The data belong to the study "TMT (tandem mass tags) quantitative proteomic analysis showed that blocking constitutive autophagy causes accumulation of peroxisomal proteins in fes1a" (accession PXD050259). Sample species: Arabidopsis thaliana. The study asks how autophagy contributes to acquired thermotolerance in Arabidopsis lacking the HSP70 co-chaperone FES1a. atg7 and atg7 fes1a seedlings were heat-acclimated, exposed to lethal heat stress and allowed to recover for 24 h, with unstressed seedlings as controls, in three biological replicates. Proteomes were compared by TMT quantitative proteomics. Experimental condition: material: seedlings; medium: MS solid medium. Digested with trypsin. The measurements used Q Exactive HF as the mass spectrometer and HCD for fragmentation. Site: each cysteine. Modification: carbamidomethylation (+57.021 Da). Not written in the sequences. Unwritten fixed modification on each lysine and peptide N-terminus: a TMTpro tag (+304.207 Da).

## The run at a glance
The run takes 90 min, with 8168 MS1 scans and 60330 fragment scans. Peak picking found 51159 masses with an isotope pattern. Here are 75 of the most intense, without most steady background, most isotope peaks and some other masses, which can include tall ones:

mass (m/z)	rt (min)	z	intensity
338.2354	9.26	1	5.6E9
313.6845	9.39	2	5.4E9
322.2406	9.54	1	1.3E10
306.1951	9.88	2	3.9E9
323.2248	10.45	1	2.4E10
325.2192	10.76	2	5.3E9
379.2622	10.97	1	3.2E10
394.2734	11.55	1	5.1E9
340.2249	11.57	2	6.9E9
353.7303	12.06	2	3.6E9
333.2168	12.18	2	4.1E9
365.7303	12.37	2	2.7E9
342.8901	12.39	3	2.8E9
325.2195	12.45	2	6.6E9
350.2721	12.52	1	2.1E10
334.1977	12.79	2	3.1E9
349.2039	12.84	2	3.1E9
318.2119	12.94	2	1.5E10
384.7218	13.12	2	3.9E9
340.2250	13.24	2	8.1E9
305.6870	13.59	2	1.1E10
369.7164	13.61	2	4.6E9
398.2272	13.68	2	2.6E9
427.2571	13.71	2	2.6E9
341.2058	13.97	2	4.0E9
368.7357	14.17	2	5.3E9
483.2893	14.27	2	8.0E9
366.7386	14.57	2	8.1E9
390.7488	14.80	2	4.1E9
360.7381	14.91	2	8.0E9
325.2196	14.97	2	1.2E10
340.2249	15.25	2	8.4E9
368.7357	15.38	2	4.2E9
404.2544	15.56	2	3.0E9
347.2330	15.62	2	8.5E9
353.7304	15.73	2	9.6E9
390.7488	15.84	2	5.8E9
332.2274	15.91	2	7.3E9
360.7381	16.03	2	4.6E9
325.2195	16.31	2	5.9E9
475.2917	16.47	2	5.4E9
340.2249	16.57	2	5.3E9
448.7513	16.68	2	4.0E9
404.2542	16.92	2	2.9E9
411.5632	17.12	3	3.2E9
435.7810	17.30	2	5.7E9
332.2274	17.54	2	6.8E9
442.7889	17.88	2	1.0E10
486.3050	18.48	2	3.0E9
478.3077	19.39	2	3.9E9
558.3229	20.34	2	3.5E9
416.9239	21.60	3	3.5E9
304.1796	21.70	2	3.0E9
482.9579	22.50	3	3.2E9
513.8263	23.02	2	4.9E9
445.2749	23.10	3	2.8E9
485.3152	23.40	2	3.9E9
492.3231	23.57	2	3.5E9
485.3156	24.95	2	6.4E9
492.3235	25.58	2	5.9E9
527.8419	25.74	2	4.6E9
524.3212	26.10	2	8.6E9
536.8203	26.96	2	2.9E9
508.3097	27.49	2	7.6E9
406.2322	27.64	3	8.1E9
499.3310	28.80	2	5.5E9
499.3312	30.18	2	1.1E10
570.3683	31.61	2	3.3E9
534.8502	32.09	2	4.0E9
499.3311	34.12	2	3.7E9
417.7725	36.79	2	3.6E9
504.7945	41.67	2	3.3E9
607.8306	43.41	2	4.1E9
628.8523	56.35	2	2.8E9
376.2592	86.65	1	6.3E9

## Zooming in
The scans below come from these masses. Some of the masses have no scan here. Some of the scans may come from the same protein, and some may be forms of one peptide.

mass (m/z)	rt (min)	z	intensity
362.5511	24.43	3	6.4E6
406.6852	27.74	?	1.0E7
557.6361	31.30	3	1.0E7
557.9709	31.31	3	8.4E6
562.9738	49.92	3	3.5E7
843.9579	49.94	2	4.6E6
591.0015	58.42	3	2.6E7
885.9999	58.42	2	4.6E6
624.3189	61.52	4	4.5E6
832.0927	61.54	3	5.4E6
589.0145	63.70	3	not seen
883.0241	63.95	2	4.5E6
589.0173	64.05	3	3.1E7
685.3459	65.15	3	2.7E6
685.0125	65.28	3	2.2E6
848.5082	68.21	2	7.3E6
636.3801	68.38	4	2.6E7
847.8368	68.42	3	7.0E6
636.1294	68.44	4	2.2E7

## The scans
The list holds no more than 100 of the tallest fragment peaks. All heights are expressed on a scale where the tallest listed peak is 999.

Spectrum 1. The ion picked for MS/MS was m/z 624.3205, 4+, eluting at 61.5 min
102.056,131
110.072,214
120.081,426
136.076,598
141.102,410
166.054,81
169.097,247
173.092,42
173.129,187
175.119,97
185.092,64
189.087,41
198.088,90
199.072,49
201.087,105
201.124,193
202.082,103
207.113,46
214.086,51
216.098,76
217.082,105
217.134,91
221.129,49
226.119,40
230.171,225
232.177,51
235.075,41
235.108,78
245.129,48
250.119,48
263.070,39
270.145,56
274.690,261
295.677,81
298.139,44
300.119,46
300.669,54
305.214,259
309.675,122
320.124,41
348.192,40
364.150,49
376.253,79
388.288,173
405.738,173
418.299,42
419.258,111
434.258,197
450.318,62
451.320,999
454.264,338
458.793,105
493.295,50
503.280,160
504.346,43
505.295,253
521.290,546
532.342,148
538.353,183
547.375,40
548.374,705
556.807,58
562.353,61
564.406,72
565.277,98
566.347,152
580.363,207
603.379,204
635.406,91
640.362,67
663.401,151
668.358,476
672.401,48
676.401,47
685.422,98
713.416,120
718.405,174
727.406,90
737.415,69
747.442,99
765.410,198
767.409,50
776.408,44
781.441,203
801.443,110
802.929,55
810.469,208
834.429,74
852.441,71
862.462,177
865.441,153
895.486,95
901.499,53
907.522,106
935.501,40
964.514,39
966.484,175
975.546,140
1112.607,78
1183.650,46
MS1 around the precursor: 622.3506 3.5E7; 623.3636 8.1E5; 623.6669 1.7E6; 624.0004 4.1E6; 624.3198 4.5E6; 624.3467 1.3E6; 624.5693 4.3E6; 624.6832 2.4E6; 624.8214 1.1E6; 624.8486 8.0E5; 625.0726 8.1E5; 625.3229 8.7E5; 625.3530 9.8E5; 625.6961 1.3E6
First choice: ESPFSNYAEVSETNSPK
Match probability: 99%
From: Protein TIC 40, chloroplastic (TIC40, Q9FMD5)
Matched peaks:
- immonium E, 102.056
- immonium F, 120.081
- immonium Y, 136.076
- y2++, 274.690
- tag ion, 305.214
- internal YAE, 364.150
- b1+, 434.258
- y1+, 451.320
- a2+, 493.295
- b2-H2O+, 503.280
- b2+, 521.290
- y2+, 548.374
- y3+, 635.406
- a4+, 737.415
- b4+, 765.410
- b5-H2O+, 834.429
- b5+, 852.441
- b6+, 966.484

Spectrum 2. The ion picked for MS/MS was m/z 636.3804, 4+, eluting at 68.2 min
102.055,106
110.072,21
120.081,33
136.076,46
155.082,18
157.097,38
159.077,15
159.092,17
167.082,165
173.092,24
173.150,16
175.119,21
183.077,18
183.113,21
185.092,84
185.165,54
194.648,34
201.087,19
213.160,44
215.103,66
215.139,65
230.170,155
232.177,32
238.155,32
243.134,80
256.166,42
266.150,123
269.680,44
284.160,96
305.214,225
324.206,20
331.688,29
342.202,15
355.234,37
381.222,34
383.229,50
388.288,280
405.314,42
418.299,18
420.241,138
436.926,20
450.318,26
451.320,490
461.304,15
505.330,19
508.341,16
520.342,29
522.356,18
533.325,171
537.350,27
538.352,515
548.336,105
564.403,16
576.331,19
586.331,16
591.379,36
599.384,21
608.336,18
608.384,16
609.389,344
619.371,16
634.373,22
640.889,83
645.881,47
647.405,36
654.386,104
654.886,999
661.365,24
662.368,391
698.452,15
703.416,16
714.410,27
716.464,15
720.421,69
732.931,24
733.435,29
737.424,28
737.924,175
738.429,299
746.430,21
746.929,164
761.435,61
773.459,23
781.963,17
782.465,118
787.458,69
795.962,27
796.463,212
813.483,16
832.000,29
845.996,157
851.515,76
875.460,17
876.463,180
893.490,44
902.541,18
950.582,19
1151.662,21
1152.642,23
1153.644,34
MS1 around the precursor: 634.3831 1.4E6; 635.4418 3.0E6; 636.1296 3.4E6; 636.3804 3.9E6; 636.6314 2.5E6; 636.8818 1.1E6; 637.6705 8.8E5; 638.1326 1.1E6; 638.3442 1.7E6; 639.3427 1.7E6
First choice: DIEVDKPSVVLEASK selected as M+1
Match probability: 99%
From: Protein TIC 40, chloroplastic (TIC40, Q9FMD5)
Matched peaks:
- immonium E, 102.055
- internal PS-CO, 157.097
- internal AS, 159.077
- internal PS-H2O, 167.082
- internal EA-CO, 173.092
- internal EA-H2O, 183.077
- internal PS, 185.092
- internal VL-CO, 185.165
- internal EA, 201.087
- internal VL, 213.160
- internal VD, 215.103
- internal IE-CO, 215.139
- internal IE, 243.134
- internal PSV-H2O, 266.150
- y2++, 269.680
- internal PSV, 284.160
- tag ion, 305.214
- internal IEV, 342.202
- internal PSVV, 383.229
- b1+, 420.241
- y1+, 451.320
- a2+, 505.330
- y2-H2O+, 520.342
- b2+, 533.325
- y2+, 538.352
- internal DK, 548.336
- y3-H2O+, 591.379
- y3+, 609.389
- a3+, 634.373
- b6-H2O++, 645.881
- internal VDK, 647.405
- b6++, 654.886
- b3+, 662.368
- b7++, 703.416
- internal KPSV, 716.464
- y4-H2O+, 720.421
- b8-H2O++, 737.924
- y4+, 738.429
- b8++, 746.929
- b4+, 761.435
- b9-H2O++, 787.458
- b9++, 796.463
- b10++, 845.996
- y5+, 851.515
- b5+, 876.463
- b11++, 902.541
- y6+, 950.582

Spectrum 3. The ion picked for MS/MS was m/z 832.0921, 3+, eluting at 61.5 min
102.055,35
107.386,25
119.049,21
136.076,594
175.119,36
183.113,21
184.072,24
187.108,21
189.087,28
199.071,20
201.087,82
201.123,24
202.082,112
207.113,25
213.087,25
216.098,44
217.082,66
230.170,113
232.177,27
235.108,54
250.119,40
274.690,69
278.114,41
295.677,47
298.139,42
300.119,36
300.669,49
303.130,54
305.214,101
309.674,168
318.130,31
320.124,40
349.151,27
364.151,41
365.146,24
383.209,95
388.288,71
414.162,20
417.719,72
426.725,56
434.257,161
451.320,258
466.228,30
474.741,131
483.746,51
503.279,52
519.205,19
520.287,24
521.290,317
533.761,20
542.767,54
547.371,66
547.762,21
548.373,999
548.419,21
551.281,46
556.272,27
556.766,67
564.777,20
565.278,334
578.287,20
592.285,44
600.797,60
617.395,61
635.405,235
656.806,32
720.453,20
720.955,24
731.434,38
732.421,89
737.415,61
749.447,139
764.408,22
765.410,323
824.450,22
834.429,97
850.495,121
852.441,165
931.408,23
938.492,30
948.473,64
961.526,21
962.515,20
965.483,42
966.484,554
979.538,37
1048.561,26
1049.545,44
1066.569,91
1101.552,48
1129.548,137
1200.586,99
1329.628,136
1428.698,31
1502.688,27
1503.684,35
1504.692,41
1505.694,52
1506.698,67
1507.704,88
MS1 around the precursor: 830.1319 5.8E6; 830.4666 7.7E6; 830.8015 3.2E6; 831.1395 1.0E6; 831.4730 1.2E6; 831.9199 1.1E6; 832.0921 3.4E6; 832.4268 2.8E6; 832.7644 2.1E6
The same neutral mass as scan 1, in a different charge state and at about the same time. Shared peaks include scan 1's b2+, b4+, b5+, b6+, y1+, y2+, y2++ and y3+.
First choice: ESPFSNYAEVSETNSPK
Match probability: 99%
From: Protein TIC 40, chloroplastic (TIC40, Q9FMD5)
Matched peaks:
- immonium E, 102.055
- immonium Y, 136.076
- internal SN-H2O, 184.072
- internal VS, 187.108
- internal SE-CO, 189.087
- internal SE-H2O, 199.071
- internal AE, 201.087
- internal SN, 202.082
- internal FS-CO, 207.113
- internal TN, 216.098
- internal SE, 217.082
- internal FS, 235.108
- internal NY-CO, 250.119
- y2++, 274.690
- internal NY, 278.114
- internal SET-H2O, 300.119
- internal TNS, 303.130
- tag ion, 305.214
- internal SET, 318.130
- internal FSN, 349.151
- internal YAE, 364.151
- internal SNY, 365.146
- b1+, 434.257
- y1+, 451.320
- b2-H2O+, 503.279
- b2+, 521.290
- y2+, 548.373
- y3-H2O+, 617.395
- y3+, 635.405
- y4-H2O+, 731.434
- y4-NH3+, 732.421
- a4+, 737.415
- y4+, 749.447
- b4+, 765.410
- a5+, 824.450
- b5-H2O+, 834.429
- y5+, 850.495
- b5+, 852.441
- a6+, 938.492
- b6-H2O+, 948.473
- y6-H2O+, 961.526
- y6-NH3+, 962.515
- b6+, 966.484
- y6+, 979.538
- y7-H2O+, 1048.561
- y7-NH3+, 1049.545
- y7+, 1066.569
- a7+, 1101.552
- b7+, 1129.548
- b8+, 1200.586
- b9+, 1329.628
- b10+, 1428.698

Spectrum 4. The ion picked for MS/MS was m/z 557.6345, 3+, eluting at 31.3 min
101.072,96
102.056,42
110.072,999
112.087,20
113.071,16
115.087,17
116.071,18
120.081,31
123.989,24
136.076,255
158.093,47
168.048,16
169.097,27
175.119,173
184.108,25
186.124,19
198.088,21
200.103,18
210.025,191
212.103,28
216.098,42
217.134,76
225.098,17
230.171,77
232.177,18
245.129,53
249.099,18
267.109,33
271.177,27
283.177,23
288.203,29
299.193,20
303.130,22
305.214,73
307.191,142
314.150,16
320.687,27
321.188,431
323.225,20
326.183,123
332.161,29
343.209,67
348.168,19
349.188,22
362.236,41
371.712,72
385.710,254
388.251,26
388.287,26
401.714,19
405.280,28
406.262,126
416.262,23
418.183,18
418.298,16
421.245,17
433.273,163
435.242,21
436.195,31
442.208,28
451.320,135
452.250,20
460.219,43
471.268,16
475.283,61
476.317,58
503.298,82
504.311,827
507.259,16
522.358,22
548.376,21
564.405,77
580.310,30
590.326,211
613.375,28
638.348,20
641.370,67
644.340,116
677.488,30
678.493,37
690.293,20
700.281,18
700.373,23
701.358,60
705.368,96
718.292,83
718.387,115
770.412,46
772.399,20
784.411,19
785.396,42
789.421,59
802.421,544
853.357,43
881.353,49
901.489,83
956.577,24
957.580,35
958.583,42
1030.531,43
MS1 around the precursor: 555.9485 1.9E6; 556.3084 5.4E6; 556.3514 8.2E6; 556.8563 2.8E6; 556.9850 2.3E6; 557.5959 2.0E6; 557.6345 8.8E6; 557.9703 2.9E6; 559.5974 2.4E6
First choice: GAAHEVPFSQPAR
Match probability: 99%
From: Serine carboxypeptidase-like 46 (SCPL46, Q8VY01)
Matched peaks:
- immonium Q, 101.072
- immonium E, 102.056
- immonium H, 110.072
- immonium R-NH3, 112.087
- immonium F, 120.081
- y1-NH3+, 158.093
- internal PA, 169.097
- y1+, 175.119
- internal SQ-H2O, 198.088
- internal SQ, 216.098
- internal PF-CO, 217.134
- internal PF, 245.129
- internal HE-H2O, 249.099
- internal HE, 267.109
- tag ion, 305.214
- internal PFS-H2O, 314.150
- b4++, 321.188
- y3-NH3+, 326.183
- internal PFS, 332.161
- y3+, 343.209
- b1+, 362.236
- b5++, 385.710
- y7++, 401.714
- a2+, 405.280
- b2+, 433.273
- b6++, 435.242
- internal PFSQ, 460.219
- y4+, 471.268
- a3+, 476.317
- b3+, 504.311
- y9-NH3++, 507.259
- a4+, 613.375
- b4+, 641.370
- y6+, 705.368
- b5+, 770.412
- y7-H2O+, 784.411
- y7-NH3+, 785.396
- y7+, 802.421
- y8+, 901.489
- y9+, 1030.531

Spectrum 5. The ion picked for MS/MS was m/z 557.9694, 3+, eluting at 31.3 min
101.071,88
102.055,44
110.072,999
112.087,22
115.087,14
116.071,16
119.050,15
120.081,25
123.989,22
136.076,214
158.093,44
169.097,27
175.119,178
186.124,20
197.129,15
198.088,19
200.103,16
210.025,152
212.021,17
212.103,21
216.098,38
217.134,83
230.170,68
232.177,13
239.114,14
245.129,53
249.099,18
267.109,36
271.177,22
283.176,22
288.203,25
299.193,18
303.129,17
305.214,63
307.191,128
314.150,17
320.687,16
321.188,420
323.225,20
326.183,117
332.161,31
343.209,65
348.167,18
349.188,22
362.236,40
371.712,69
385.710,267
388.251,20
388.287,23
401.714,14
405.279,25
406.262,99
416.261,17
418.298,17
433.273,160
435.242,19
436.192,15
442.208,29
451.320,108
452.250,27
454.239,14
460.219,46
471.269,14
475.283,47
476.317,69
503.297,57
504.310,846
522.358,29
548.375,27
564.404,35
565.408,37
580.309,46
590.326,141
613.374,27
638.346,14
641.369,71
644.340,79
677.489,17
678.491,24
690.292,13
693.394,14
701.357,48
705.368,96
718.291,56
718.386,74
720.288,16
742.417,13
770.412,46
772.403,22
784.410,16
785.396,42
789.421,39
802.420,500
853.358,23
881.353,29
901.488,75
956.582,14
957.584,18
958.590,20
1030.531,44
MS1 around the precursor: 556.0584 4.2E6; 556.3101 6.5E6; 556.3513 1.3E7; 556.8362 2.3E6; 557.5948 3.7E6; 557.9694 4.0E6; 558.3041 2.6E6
First choice: GAAHEVPFSQPAR selected as M+1
Match probability: 99%
From: Serine carboxypeptidase-like 46 (SCPL46, Q8VY01)
Matched peaks:
- immonium Q, 101.071
- immonium E, 102.055
- immonium H, 110.072
- immonium R-NH3, 112.087
- immonium F, 120.081
- y1-NH3+, 158.093
- internal PA, 169.097
- y1+, 175.119
- internal VP, 197.129
- internal SQ-H2O, 198.088
- internal SQ, 216.098
- internal PF-CO, 217.134
- internal HE-CO, 239.114
- internal PF, 245.129
- internal HE-H2O, 249.099
- internal HE, 267.109
- tag ion, 305.214
- internal PFS-H2O, 314.150
- b4++, 321.188
- y3-NH3+, 326.183
- internal PFS, 332.161
- y3+, 343.209
- b1+, 362.236
- b5++, 385.710
- y7++, 401.714
- a2+, 405.279
- b2+, 433.273
- b6++, 435.242
- y4-NH3+, 454.239
- internal PFSQ, 460.219
- y4+, 471.269
- a3+, 476.317
- b3+, 504.310
- a4+, 613.374
- b4+, 641.369
- y6+, 705.368
- a5+, 742.417
- b5+, 770.412
- y7-H2O+, 784.410
- y7-NH3+, 785.396
- y7+, 802.420
- y8+, 901.488
- y9+, 1030.531

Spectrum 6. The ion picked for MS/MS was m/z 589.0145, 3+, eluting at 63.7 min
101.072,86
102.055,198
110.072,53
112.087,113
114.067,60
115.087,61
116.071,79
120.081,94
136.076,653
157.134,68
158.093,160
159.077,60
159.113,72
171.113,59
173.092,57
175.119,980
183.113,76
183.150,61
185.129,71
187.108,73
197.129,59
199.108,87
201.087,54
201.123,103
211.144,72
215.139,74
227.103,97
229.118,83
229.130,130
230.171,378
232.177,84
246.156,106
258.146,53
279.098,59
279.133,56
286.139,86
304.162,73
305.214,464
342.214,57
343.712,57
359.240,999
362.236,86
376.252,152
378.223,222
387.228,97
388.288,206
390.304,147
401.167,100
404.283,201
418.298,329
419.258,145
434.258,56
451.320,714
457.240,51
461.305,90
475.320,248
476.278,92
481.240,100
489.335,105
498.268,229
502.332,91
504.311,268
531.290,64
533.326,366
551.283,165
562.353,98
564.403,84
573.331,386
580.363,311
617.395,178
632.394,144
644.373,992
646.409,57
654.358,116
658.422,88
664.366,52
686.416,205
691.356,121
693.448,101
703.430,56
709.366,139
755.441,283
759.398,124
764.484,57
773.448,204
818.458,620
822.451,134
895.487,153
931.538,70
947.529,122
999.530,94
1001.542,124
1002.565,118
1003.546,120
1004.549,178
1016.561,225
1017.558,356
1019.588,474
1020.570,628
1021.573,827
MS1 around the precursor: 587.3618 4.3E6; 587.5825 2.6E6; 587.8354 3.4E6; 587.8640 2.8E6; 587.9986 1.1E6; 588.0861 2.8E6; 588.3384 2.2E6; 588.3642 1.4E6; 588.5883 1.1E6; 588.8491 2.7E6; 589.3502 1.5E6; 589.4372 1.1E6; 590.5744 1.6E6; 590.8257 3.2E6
First choice: GGPGLSVEALEK
Match probability: 90%
From: Protein TIC 40, chloroplastic (TIC40, Q9FMD5)
Matched peaks:
- immonium E, 102.055
- tag ion, 305.214
- b1+, 362.236
- b2+, 419.258
- y1+, 451.320
- y2-H2O+, 562.353
- b4+, 573.331
- y2+, 580.363
- a5+, 658.422
- b5+, 686.416
- y3+, 693.448
- b6-H2O+, 755.441
- y4+, 764.484
- b6+, 773.448

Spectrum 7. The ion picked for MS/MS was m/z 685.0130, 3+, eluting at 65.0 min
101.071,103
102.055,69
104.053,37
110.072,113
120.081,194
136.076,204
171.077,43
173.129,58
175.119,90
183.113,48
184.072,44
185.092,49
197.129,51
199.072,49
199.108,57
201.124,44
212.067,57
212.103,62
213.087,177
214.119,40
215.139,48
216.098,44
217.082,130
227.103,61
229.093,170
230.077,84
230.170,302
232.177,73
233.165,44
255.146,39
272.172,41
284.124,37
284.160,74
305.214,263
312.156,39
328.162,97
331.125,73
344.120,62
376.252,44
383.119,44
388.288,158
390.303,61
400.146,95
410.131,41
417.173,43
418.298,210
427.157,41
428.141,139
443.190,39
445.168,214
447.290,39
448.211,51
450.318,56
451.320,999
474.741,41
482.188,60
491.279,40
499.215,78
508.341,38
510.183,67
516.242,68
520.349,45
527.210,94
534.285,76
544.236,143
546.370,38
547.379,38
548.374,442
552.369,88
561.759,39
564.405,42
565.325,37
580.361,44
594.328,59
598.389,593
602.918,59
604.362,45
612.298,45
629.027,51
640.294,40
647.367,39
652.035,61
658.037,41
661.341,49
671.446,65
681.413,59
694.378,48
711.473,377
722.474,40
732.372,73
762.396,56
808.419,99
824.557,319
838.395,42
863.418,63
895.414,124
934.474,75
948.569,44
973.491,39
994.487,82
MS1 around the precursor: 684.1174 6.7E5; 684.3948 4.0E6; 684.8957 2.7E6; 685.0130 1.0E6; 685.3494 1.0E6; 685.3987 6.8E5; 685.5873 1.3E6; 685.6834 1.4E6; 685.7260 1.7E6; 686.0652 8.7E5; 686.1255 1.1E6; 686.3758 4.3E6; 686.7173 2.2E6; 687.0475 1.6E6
First choice: IM(ox)ENPDVAMAFQNPR
Match probability: 90%
From: Protein TIC 40, chloroplastic (TIC40, Q9FMD5)
Matched peaks:
- immonium Q, 101.071
- immonium E, 102.055
- immonium M, 104.053
- immonium F, 120.081
- y1+, 175.119
- y2-NH3+, 255.146
- y2+, 272.172
- tag ion, 305.214
- a1+, 390.303
- b1+, 418.298
- y5+, 661.341
- b3+, 694.378
- y6+, 732.372
- b4+, 808.419
- y7+, 863.418

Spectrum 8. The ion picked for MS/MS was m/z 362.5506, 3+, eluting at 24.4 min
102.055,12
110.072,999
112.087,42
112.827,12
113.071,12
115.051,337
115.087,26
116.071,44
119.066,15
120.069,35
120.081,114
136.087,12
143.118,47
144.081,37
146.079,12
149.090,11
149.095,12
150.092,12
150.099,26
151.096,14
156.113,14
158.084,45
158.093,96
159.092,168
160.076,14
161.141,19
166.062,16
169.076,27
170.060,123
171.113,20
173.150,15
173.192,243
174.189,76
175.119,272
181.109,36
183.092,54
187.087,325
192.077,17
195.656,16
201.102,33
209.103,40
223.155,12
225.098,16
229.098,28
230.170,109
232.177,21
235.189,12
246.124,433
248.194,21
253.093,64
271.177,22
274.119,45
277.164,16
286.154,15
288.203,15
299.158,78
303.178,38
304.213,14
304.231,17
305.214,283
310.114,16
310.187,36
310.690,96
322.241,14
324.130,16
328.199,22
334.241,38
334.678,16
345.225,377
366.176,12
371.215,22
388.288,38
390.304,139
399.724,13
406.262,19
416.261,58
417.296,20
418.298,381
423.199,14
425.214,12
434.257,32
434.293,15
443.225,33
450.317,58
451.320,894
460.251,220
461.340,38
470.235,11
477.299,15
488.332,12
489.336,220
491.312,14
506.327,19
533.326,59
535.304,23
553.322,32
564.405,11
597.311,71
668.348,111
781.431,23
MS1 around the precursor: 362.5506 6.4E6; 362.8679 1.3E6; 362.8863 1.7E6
First choice: LAHDGLR
Match probability: 99%
From: At1g30300 (At1g30300, Q6NNG9)
Matched peaks:
- immonium H, 110.072
- immonium R-NH3, 112.087
- y1-NH3+, 158.093
- y1+, 175.119
- y2-NH3+, 271.177
- y2+, 288.203
- y5++, 299.158
- tag ion, 305.214
- internal HDG, 310.114
- internal AHD, 324.130
- y3-NH3+, 328.199
- y6++, 334.678
- y3+, 345.225
- b4++, 371.215
- a1+, 390.304
- b5++, 399.724
- b1+, 418.298
- internal HDGL, 423.199
- y4-NH3+, 443.225
- y4+, 460.251
- a2+, 461.340
- b2+, 489.336
- y5+, 597.311
- y6+, 668.348

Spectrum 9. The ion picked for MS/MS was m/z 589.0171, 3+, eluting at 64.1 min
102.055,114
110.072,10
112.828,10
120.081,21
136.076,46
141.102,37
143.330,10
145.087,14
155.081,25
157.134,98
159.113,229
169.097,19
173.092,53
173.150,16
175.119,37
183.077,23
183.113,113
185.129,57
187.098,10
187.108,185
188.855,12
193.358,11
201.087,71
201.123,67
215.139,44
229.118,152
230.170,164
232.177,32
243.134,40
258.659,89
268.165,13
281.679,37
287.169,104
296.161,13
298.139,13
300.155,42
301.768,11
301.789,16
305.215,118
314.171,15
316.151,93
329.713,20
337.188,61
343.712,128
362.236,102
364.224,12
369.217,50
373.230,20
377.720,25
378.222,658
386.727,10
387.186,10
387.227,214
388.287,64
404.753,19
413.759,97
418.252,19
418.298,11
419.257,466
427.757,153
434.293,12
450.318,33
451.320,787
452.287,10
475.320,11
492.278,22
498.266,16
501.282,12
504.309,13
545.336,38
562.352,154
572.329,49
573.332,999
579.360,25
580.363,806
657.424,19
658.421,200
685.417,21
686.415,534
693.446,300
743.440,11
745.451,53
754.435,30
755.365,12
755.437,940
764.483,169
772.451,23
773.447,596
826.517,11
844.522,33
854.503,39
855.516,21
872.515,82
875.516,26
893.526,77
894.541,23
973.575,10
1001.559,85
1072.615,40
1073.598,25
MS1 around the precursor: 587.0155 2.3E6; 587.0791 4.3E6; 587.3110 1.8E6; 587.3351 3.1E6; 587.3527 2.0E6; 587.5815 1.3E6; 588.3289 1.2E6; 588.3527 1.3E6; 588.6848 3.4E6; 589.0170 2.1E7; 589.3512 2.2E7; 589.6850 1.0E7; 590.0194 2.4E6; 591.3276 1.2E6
The same precursor as scan 6 and at about the same time. The peaks in common include scan 6's b2+, b4+, b5+, b6+, y1+, y2+, y3+ and y4+.
First choice: GGPGLSVEALEK
Match probability: 99%
From: Protein TIC 40, chloroplastic (TIC40, Q9FMD5)
Matched peaks:
- immonium E, 102.055
- internal GP, 155.081
- internal AL-CO, 157.134
- internal SV-CO, 159.113
- internal SV-H2O, 169.097
- internal EA-CO, 173.092
- internal EA-H2O, 183.077
- internal LS-H2O, 183.113
- internal AL, 185.129
- internal SV, 187.108
- internal EA, 201.087
- internal LS, 201.123
- internal LE-CO, 215.139
- internal VE, 229.118
- internal LE, 243.134
- internal PGL, 268.165
- y2-H2O++, 281.679
- internal EAL-H2O, 296.161
- internal SVE-H2O, 298.139
- internal VEA, 300.155
- tag ion, 305.215
- internal EAL, 314.171
- internal SVE, 316.151
- b1+, 362.236
- internal SVEA, 387.186
- b2+, 419.257
- y1-NH3+, 434.293
- y1+, 451.320
- a4+, 545.336
- y2-H2O+, 562.352
- b4+, 573.332
- y2+, 580.363
- a5+, 658.421
- b5+, 686.415
- y3+, 693.446
- a6+, 745.451
- b6-H2O+, 755.437
- y4+, 764.483
- b6+, 773.447
- a7+, 844.522
- b7-H2O+, 854.503
- b7+, 872.515
- y5-H2O+, 875.516
- y5+, 893.526
- b8+, 1001.559

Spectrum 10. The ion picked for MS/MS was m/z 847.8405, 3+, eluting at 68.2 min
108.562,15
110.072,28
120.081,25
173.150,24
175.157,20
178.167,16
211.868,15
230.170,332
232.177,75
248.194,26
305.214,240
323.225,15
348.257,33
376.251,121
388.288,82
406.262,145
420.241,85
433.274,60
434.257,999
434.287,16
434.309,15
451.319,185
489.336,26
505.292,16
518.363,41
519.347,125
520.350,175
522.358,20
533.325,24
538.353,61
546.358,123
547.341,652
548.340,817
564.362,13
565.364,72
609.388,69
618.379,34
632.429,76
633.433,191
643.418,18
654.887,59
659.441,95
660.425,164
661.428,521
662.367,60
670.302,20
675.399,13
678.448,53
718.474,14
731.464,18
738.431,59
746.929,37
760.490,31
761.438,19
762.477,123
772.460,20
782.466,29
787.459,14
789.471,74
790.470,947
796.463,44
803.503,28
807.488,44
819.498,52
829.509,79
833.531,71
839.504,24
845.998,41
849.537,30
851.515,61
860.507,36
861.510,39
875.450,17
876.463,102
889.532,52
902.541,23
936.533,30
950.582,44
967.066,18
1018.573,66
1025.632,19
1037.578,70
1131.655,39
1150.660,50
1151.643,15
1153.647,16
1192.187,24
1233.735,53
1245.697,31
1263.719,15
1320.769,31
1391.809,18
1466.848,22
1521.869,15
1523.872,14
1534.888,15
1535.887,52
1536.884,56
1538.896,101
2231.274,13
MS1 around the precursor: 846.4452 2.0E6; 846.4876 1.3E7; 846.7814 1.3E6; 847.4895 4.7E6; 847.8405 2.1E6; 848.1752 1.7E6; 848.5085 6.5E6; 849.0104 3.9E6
First choice: DIEVDKPSVVLEASK
Match probability: 99%
From: Protein TIC 40, chloroplastic (TIC40, Q9FMD5)
Matched peaks:
- tag ion, 305.214
- b1+, 420.241
- y1+, 451.319
- b2+, 533.325
- y2+, 538.353
- y3+, 609.388
- b6++, 654.887
- b3+, 662.367
- y4+, 738.431
- b8++, 746.929
- b4+, 761.438
- b9-H2O++, 787.459
- b9++, 796.463
- b10++, 845.998
- y5+, 851.515
- b5+, 876.463
- b11++, 902.541
- y6+, 950.582
- b12++, 967.066
- b14-NH3++, 1037.578
- y9+, 1233.735

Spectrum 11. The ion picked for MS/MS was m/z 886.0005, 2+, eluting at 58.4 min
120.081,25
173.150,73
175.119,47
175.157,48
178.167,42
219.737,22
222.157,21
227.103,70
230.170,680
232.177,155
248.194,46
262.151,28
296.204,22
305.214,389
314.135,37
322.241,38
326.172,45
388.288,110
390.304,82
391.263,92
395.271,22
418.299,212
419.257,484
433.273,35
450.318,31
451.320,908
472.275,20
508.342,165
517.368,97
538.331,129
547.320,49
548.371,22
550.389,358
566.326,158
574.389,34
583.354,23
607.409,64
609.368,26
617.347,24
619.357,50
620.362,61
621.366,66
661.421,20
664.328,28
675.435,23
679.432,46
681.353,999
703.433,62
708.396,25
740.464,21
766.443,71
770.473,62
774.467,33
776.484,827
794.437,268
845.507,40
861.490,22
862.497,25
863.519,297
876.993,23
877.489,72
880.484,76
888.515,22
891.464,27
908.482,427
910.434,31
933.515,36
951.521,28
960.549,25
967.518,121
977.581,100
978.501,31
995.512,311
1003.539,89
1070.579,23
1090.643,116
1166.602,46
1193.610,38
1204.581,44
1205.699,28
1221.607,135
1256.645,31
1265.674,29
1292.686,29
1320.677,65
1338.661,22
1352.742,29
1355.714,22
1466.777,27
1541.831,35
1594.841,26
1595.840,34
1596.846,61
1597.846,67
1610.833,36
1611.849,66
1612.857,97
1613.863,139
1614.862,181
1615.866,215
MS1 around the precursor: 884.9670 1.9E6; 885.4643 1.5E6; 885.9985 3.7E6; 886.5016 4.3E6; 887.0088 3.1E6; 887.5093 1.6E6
First choice: NFDLNSPEVK
Match probability: 99%
From: Protein TIC 40, chloroplastic (TIC40, Q9FMD5)
Matched peaks:
- immonium F, 120.081
- internal PE, 227.103
- tag ion, 305.214
- internal SPE, 314.135
- internal PEV, 326.172
- a1+, 391.263
- b1+, 419.257
- y1+, 451.320
- a2+, 538.331
- y2+, 550.389
- b2+, 566.326
- y3-H2O+, 661.421
- b3-NH3+, 664.328
- y3+, 679.432
- b3+, 681.353
- a4+, 766.443
- y4+, 776.484
- b4+, 794.437
- y5-H2O+, 845.507
- y5+, 863.519
- prec-H2O++, 876.993
- prec-NH3++, 877.489
- a5+, 880.484
- b5+, 908.482
- a6+, 967.518
- b6+, 995.512
- y7+, 1090.643
- a8+, 1193.610
- b8-NH3+, 1204.581
- b8+, 1221.607
- a9+, 1292.686
- b9+, 1320.677
- y9+, 1352.742

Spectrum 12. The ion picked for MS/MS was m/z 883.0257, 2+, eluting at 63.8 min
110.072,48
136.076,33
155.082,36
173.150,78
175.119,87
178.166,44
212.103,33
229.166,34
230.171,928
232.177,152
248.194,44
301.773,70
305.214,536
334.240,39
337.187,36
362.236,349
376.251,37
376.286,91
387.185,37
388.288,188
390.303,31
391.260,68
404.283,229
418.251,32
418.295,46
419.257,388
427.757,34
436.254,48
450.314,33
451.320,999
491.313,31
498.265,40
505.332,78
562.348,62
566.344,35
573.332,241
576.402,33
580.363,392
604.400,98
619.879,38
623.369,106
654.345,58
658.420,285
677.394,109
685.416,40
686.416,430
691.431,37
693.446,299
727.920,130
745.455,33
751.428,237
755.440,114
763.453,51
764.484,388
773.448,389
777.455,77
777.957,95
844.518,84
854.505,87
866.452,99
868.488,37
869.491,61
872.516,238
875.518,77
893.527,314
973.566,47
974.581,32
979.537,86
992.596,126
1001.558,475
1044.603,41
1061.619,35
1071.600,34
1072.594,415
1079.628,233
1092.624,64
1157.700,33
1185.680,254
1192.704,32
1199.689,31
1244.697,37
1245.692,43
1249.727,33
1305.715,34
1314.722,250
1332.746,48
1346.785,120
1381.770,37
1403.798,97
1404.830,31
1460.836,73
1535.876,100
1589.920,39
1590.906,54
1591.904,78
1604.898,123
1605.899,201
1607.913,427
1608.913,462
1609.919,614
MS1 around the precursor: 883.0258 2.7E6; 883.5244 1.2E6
The same neutral mass as scan 9, at another charge and at about the same time. The peaks in common include scan 9's b6+, b7+, b8+, y1+, y2+, y3+, y4+ and y5+.
First choice: GGPGLSVEALEK
Match probability: 99%
From: Protein TIC 40, chloroplastic (TIC40, Q9FMD5)
Matched peaks:
- internal GP, 155.082
- internal GPG, 212.103
- tag ion, 305.214
- a1+, 334.240
- b1+, 362.236
- internal SVEA, 387.185
- a2+, 391.260
- b2+, 419.257
- y1+, 451.320
- y2-H2O+, 562.348
- b4+, 573.332
- y2+, 580.363
- a5+, 658.420
- b5+, 686.416
- y3+, 693.446
- a6+, 745.455
- b6-H2O+, 755.440
- y4+, 764.484
- b6+, 773.448
- a7+, 844.518
- b7-H2O+, 854.505
- b7+, 872.516
- y5-H2O+, 875.518
- y5+, 893.527
- a8+, 973.566
- y6-H2O+, 974.581
- y6+, 992.596
- b8+, 1001.558
- a9+, 1044.603
- y7-H2O+, 1061.619
- b9+, 1072.594
- y7+, 1079.628
- b10+, 1185.680
- y8+, 1192.704
- y9+, 1249.727
- b11+, 1314.722
- y10+, 1346.785
- y11+, 1403.798

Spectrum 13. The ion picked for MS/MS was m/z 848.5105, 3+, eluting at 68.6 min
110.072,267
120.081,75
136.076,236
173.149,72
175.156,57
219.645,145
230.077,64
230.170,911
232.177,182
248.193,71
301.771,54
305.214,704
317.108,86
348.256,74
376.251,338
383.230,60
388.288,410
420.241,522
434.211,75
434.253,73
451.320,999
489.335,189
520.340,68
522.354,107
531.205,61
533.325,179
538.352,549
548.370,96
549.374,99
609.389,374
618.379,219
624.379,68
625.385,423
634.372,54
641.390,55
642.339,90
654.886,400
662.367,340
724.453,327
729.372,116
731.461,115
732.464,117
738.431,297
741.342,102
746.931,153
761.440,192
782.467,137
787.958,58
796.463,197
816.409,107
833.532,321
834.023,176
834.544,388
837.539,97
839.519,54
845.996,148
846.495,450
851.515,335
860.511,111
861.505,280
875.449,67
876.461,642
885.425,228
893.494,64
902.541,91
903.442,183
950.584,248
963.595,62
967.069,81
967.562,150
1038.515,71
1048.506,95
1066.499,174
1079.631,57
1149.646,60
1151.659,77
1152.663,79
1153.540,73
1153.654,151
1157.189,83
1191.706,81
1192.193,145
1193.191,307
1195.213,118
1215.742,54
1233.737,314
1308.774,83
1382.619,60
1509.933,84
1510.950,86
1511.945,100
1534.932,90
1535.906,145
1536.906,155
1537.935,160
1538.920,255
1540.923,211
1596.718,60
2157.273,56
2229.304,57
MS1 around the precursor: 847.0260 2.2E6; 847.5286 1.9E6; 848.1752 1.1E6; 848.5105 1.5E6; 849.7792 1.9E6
First choice: DIEVDKPSVVLEASK selected as M+2
Match probability: 99%
From: Protein TIC 40, chloroplastic (TIC40, Q9FMD5)
Matched peaks:
- tag ion, 305.214
- internal PSVV, 383.230
- b1+, 420.241
- y1+, 451.320
- y2-H2O+, 520.340
- b2+, 533.325
- y2+, 538.352
- y3+, 609.389
- a3+, 634.372
- b6++, 654.886
- b3+, 662.367
- y4+, 738.431
- b8++, 746.931
- b4+, 761.440
- b9++, 796.463
- b10++, 845.996
- b10++ M+1, 846.495
- y5+, 851.515
- b5+, 876.461
- b11++, 902.541
- y6+, 950.584
- b12++, 967.069
- y9+, 1233.737
- b6+, 1308.774

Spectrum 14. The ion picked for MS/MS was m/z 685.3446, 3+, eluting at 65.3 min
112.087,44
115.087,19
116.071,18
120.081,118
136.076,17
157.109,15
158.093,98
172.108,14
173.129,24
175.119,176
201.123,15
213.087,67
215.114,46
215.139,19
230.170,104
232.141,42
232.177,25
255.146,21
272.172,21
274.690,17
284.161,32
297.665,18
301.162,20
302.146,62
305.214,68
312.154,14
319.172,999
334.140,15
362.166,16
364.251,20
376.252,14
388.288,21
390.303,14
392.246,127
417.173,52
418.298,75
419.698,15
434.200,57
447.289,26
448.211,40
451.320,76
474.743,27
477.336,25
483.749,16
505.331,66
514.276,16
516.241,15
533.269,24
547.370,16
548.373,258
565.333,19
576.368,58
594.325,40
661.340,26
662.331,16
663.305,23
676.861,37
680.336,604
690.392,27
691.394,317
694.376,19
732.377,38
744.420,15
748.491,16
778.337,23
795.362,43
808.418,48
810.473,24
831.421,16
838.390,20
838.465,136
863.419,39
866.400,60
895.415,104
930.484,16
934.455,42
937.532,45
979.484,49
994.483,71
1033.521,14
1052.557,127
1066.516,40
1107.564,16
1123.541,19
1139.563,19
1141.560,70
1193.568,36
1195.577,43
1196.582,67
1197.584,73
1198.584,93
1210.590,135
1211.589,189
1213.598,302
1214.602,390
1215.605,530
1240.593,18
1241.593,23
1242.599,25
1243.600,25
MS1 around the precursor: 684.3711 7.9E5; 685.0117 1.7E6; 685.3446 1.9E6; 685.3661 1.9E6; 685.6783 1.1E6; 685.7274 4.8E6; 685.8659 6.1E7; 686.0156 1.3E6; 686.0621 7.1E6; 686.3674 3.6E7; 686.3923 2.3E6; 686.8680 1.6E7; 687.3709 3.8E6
First choice: IM(ox)ENPDVAMAFQNPR selected as M+1
Match probability: 99%
From: Protein TIC 40, chloroplastic (TIC40, Q9FMD5)
Matched peaks:
- immonium R-NH3, 112.087
- immonium F, 120.081
- y1-H2O+, 157.109
- y1-NH3+, 158.093
- y1+, 175.119
- y2-NH3+, 255.146
- y2+, 272.172
- tag ion, 305.214
- a1+, 390.303
- b1+, 418.298
- y4+, 514.276
- b2+, 565.333
- y5+, 661.340
- b3+, 694.376
- y6+, 732.377
- b4-CH4SO+, 744.420
- b4+, 808.418
- y7+, 863.419
- y8+, 934.455
- y9+, 1033.521

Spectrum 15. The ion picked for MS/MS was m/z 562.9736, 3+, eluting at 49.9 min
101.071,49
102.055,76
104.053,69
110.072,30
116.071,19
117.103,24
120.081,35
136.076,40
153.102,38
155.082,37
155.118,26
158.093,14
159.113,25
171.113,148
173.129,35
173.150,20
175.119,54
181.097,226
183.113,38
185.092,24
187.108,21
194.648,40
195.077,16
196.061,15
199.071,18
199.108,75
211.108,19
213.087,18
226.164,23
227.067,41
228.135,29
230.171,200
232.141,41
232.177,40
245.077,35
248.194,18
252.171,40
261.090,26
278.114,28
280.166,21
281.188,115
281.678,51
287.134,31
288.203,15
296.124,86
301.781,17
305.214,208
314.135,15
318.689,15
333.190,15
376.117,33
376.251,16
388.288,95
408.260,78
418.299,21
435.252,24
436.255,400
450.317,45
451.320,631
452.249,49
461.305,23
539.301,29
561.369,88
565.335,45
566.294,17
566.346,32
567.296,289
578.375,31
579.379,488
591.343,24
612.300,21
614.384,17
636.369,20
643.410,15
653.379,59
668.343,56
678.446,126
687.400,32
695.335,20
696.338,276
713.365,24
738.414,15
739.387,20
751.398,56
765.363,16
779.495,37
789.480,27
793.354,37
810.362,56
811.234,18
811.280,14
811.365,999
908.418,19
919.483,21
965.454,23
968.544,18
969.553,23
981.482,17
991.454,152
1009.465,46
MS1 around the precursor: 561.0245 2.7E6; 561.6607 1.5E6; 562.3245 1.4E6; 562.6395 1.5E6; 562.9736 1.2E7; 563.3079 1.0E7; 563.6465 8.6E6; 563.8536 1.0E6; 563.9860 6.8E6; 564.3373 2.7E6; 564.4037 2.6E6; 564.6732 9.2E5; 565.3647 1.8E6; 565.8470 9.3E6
First choice: MMEDPTVQK
Match probability: 99%
From: Protein TIC 40, chloroplastic (TIC40, Q9FMD5)
Matched peaks:
- immonium Q, 101.071
- immonium E, 102.055
- immonium M, 104.053
- internal PT-CO, 171.113
- internal PT-H2O, 181.097
- internal DP-CO, 185.092
- internal PT, 199.108
- internal DP, 213.087
- y1++, 226.164
- internal ED-H2O, 227.067
- internal VQ, 228.135
- internal ED, 245.077
- internal ME, 261.090
- y2-NH3++, 281.678
- internal DPT-H2O, 296.124
- tag ion, 305.214
- internal DPT, 314.135
- internal MED, 376.117
- a1+, 408.260
- b1+, 436.255
- y1+, 451.320
- a2+, 539.301
- y2-H2O+, 561.369
- b2+, 567.296
- y2+, 579.379
- a3+, 668.343
- y3+, 678.446
- b3+, 696.338
- y4+, 779.495
- b4-H2O+, 793.354
- b4+, 811.365
- b5+, 908.418
- b6-H2O+, 991.454
- b6+, 1009.465

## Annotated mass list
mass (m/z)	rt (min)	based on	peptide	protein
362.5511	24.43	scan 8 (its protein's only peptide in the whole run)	LAHDGLR	At1g30300 (Q6NNG9) (rests on one peptide)
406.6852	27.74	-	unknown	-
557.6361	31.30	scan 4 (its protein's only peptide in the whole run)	GAAHEVPFSQPAR	SCPL46 (rests on one peptide)
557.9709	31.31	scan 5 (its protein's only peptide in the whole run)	GAAHEVPFSQPAR selected as M+1	SCPL46 (rests on one peptide)
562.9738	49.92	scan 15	MMEDPTVQK	TIC40
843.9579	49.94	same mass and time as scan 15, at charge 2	MMEDPTVQK	TIC40
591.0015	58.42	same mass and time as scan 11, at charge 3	NFDLNSPEVK	TIC40
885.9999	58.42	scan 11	NFDLNSPEVK	TIC40
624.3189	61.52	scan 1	ESPFSNYAEVSETNSPK	TIC40
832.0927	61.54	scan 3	ESPFSNYAEVSETNSPK	TIC40
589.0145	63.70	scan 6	GGPGLSVEALEK	TIC40
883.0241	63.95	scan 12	GGPGLSVEALEK	TIC40
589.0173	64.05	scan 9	GGPGLSVEALEK	TIC40
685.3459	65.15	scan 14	IM(ox)ENPDVAMAFQNPR selected as M+1	TIC40
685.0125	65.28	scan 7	IM(ox)ENPDVAMAFQNPR	TIC40
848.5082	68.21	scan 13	DIEVDKPSVVLEASK selected as M+2	TIC40
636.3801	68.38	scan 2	DIEVDKPSVVLEASK selected as M+1	TIC40
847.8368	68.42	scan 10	DIEVDKPSVVLEASK	TIC40
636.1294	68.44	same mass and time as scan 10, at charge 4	DIEVDKPSVVLEASK	TIC40

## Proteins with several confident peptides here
- Scans 1, 2, 3, 6, 7, 9, 10, 11, 12, 13, 14 and 15: 6 peptides of Protein TIC 40, chloroplastic (TIC40, Q9FMD5). These scans cover residues 211-225, 246-262, 295-315, 367-376 and 393-407 of its 447 residues.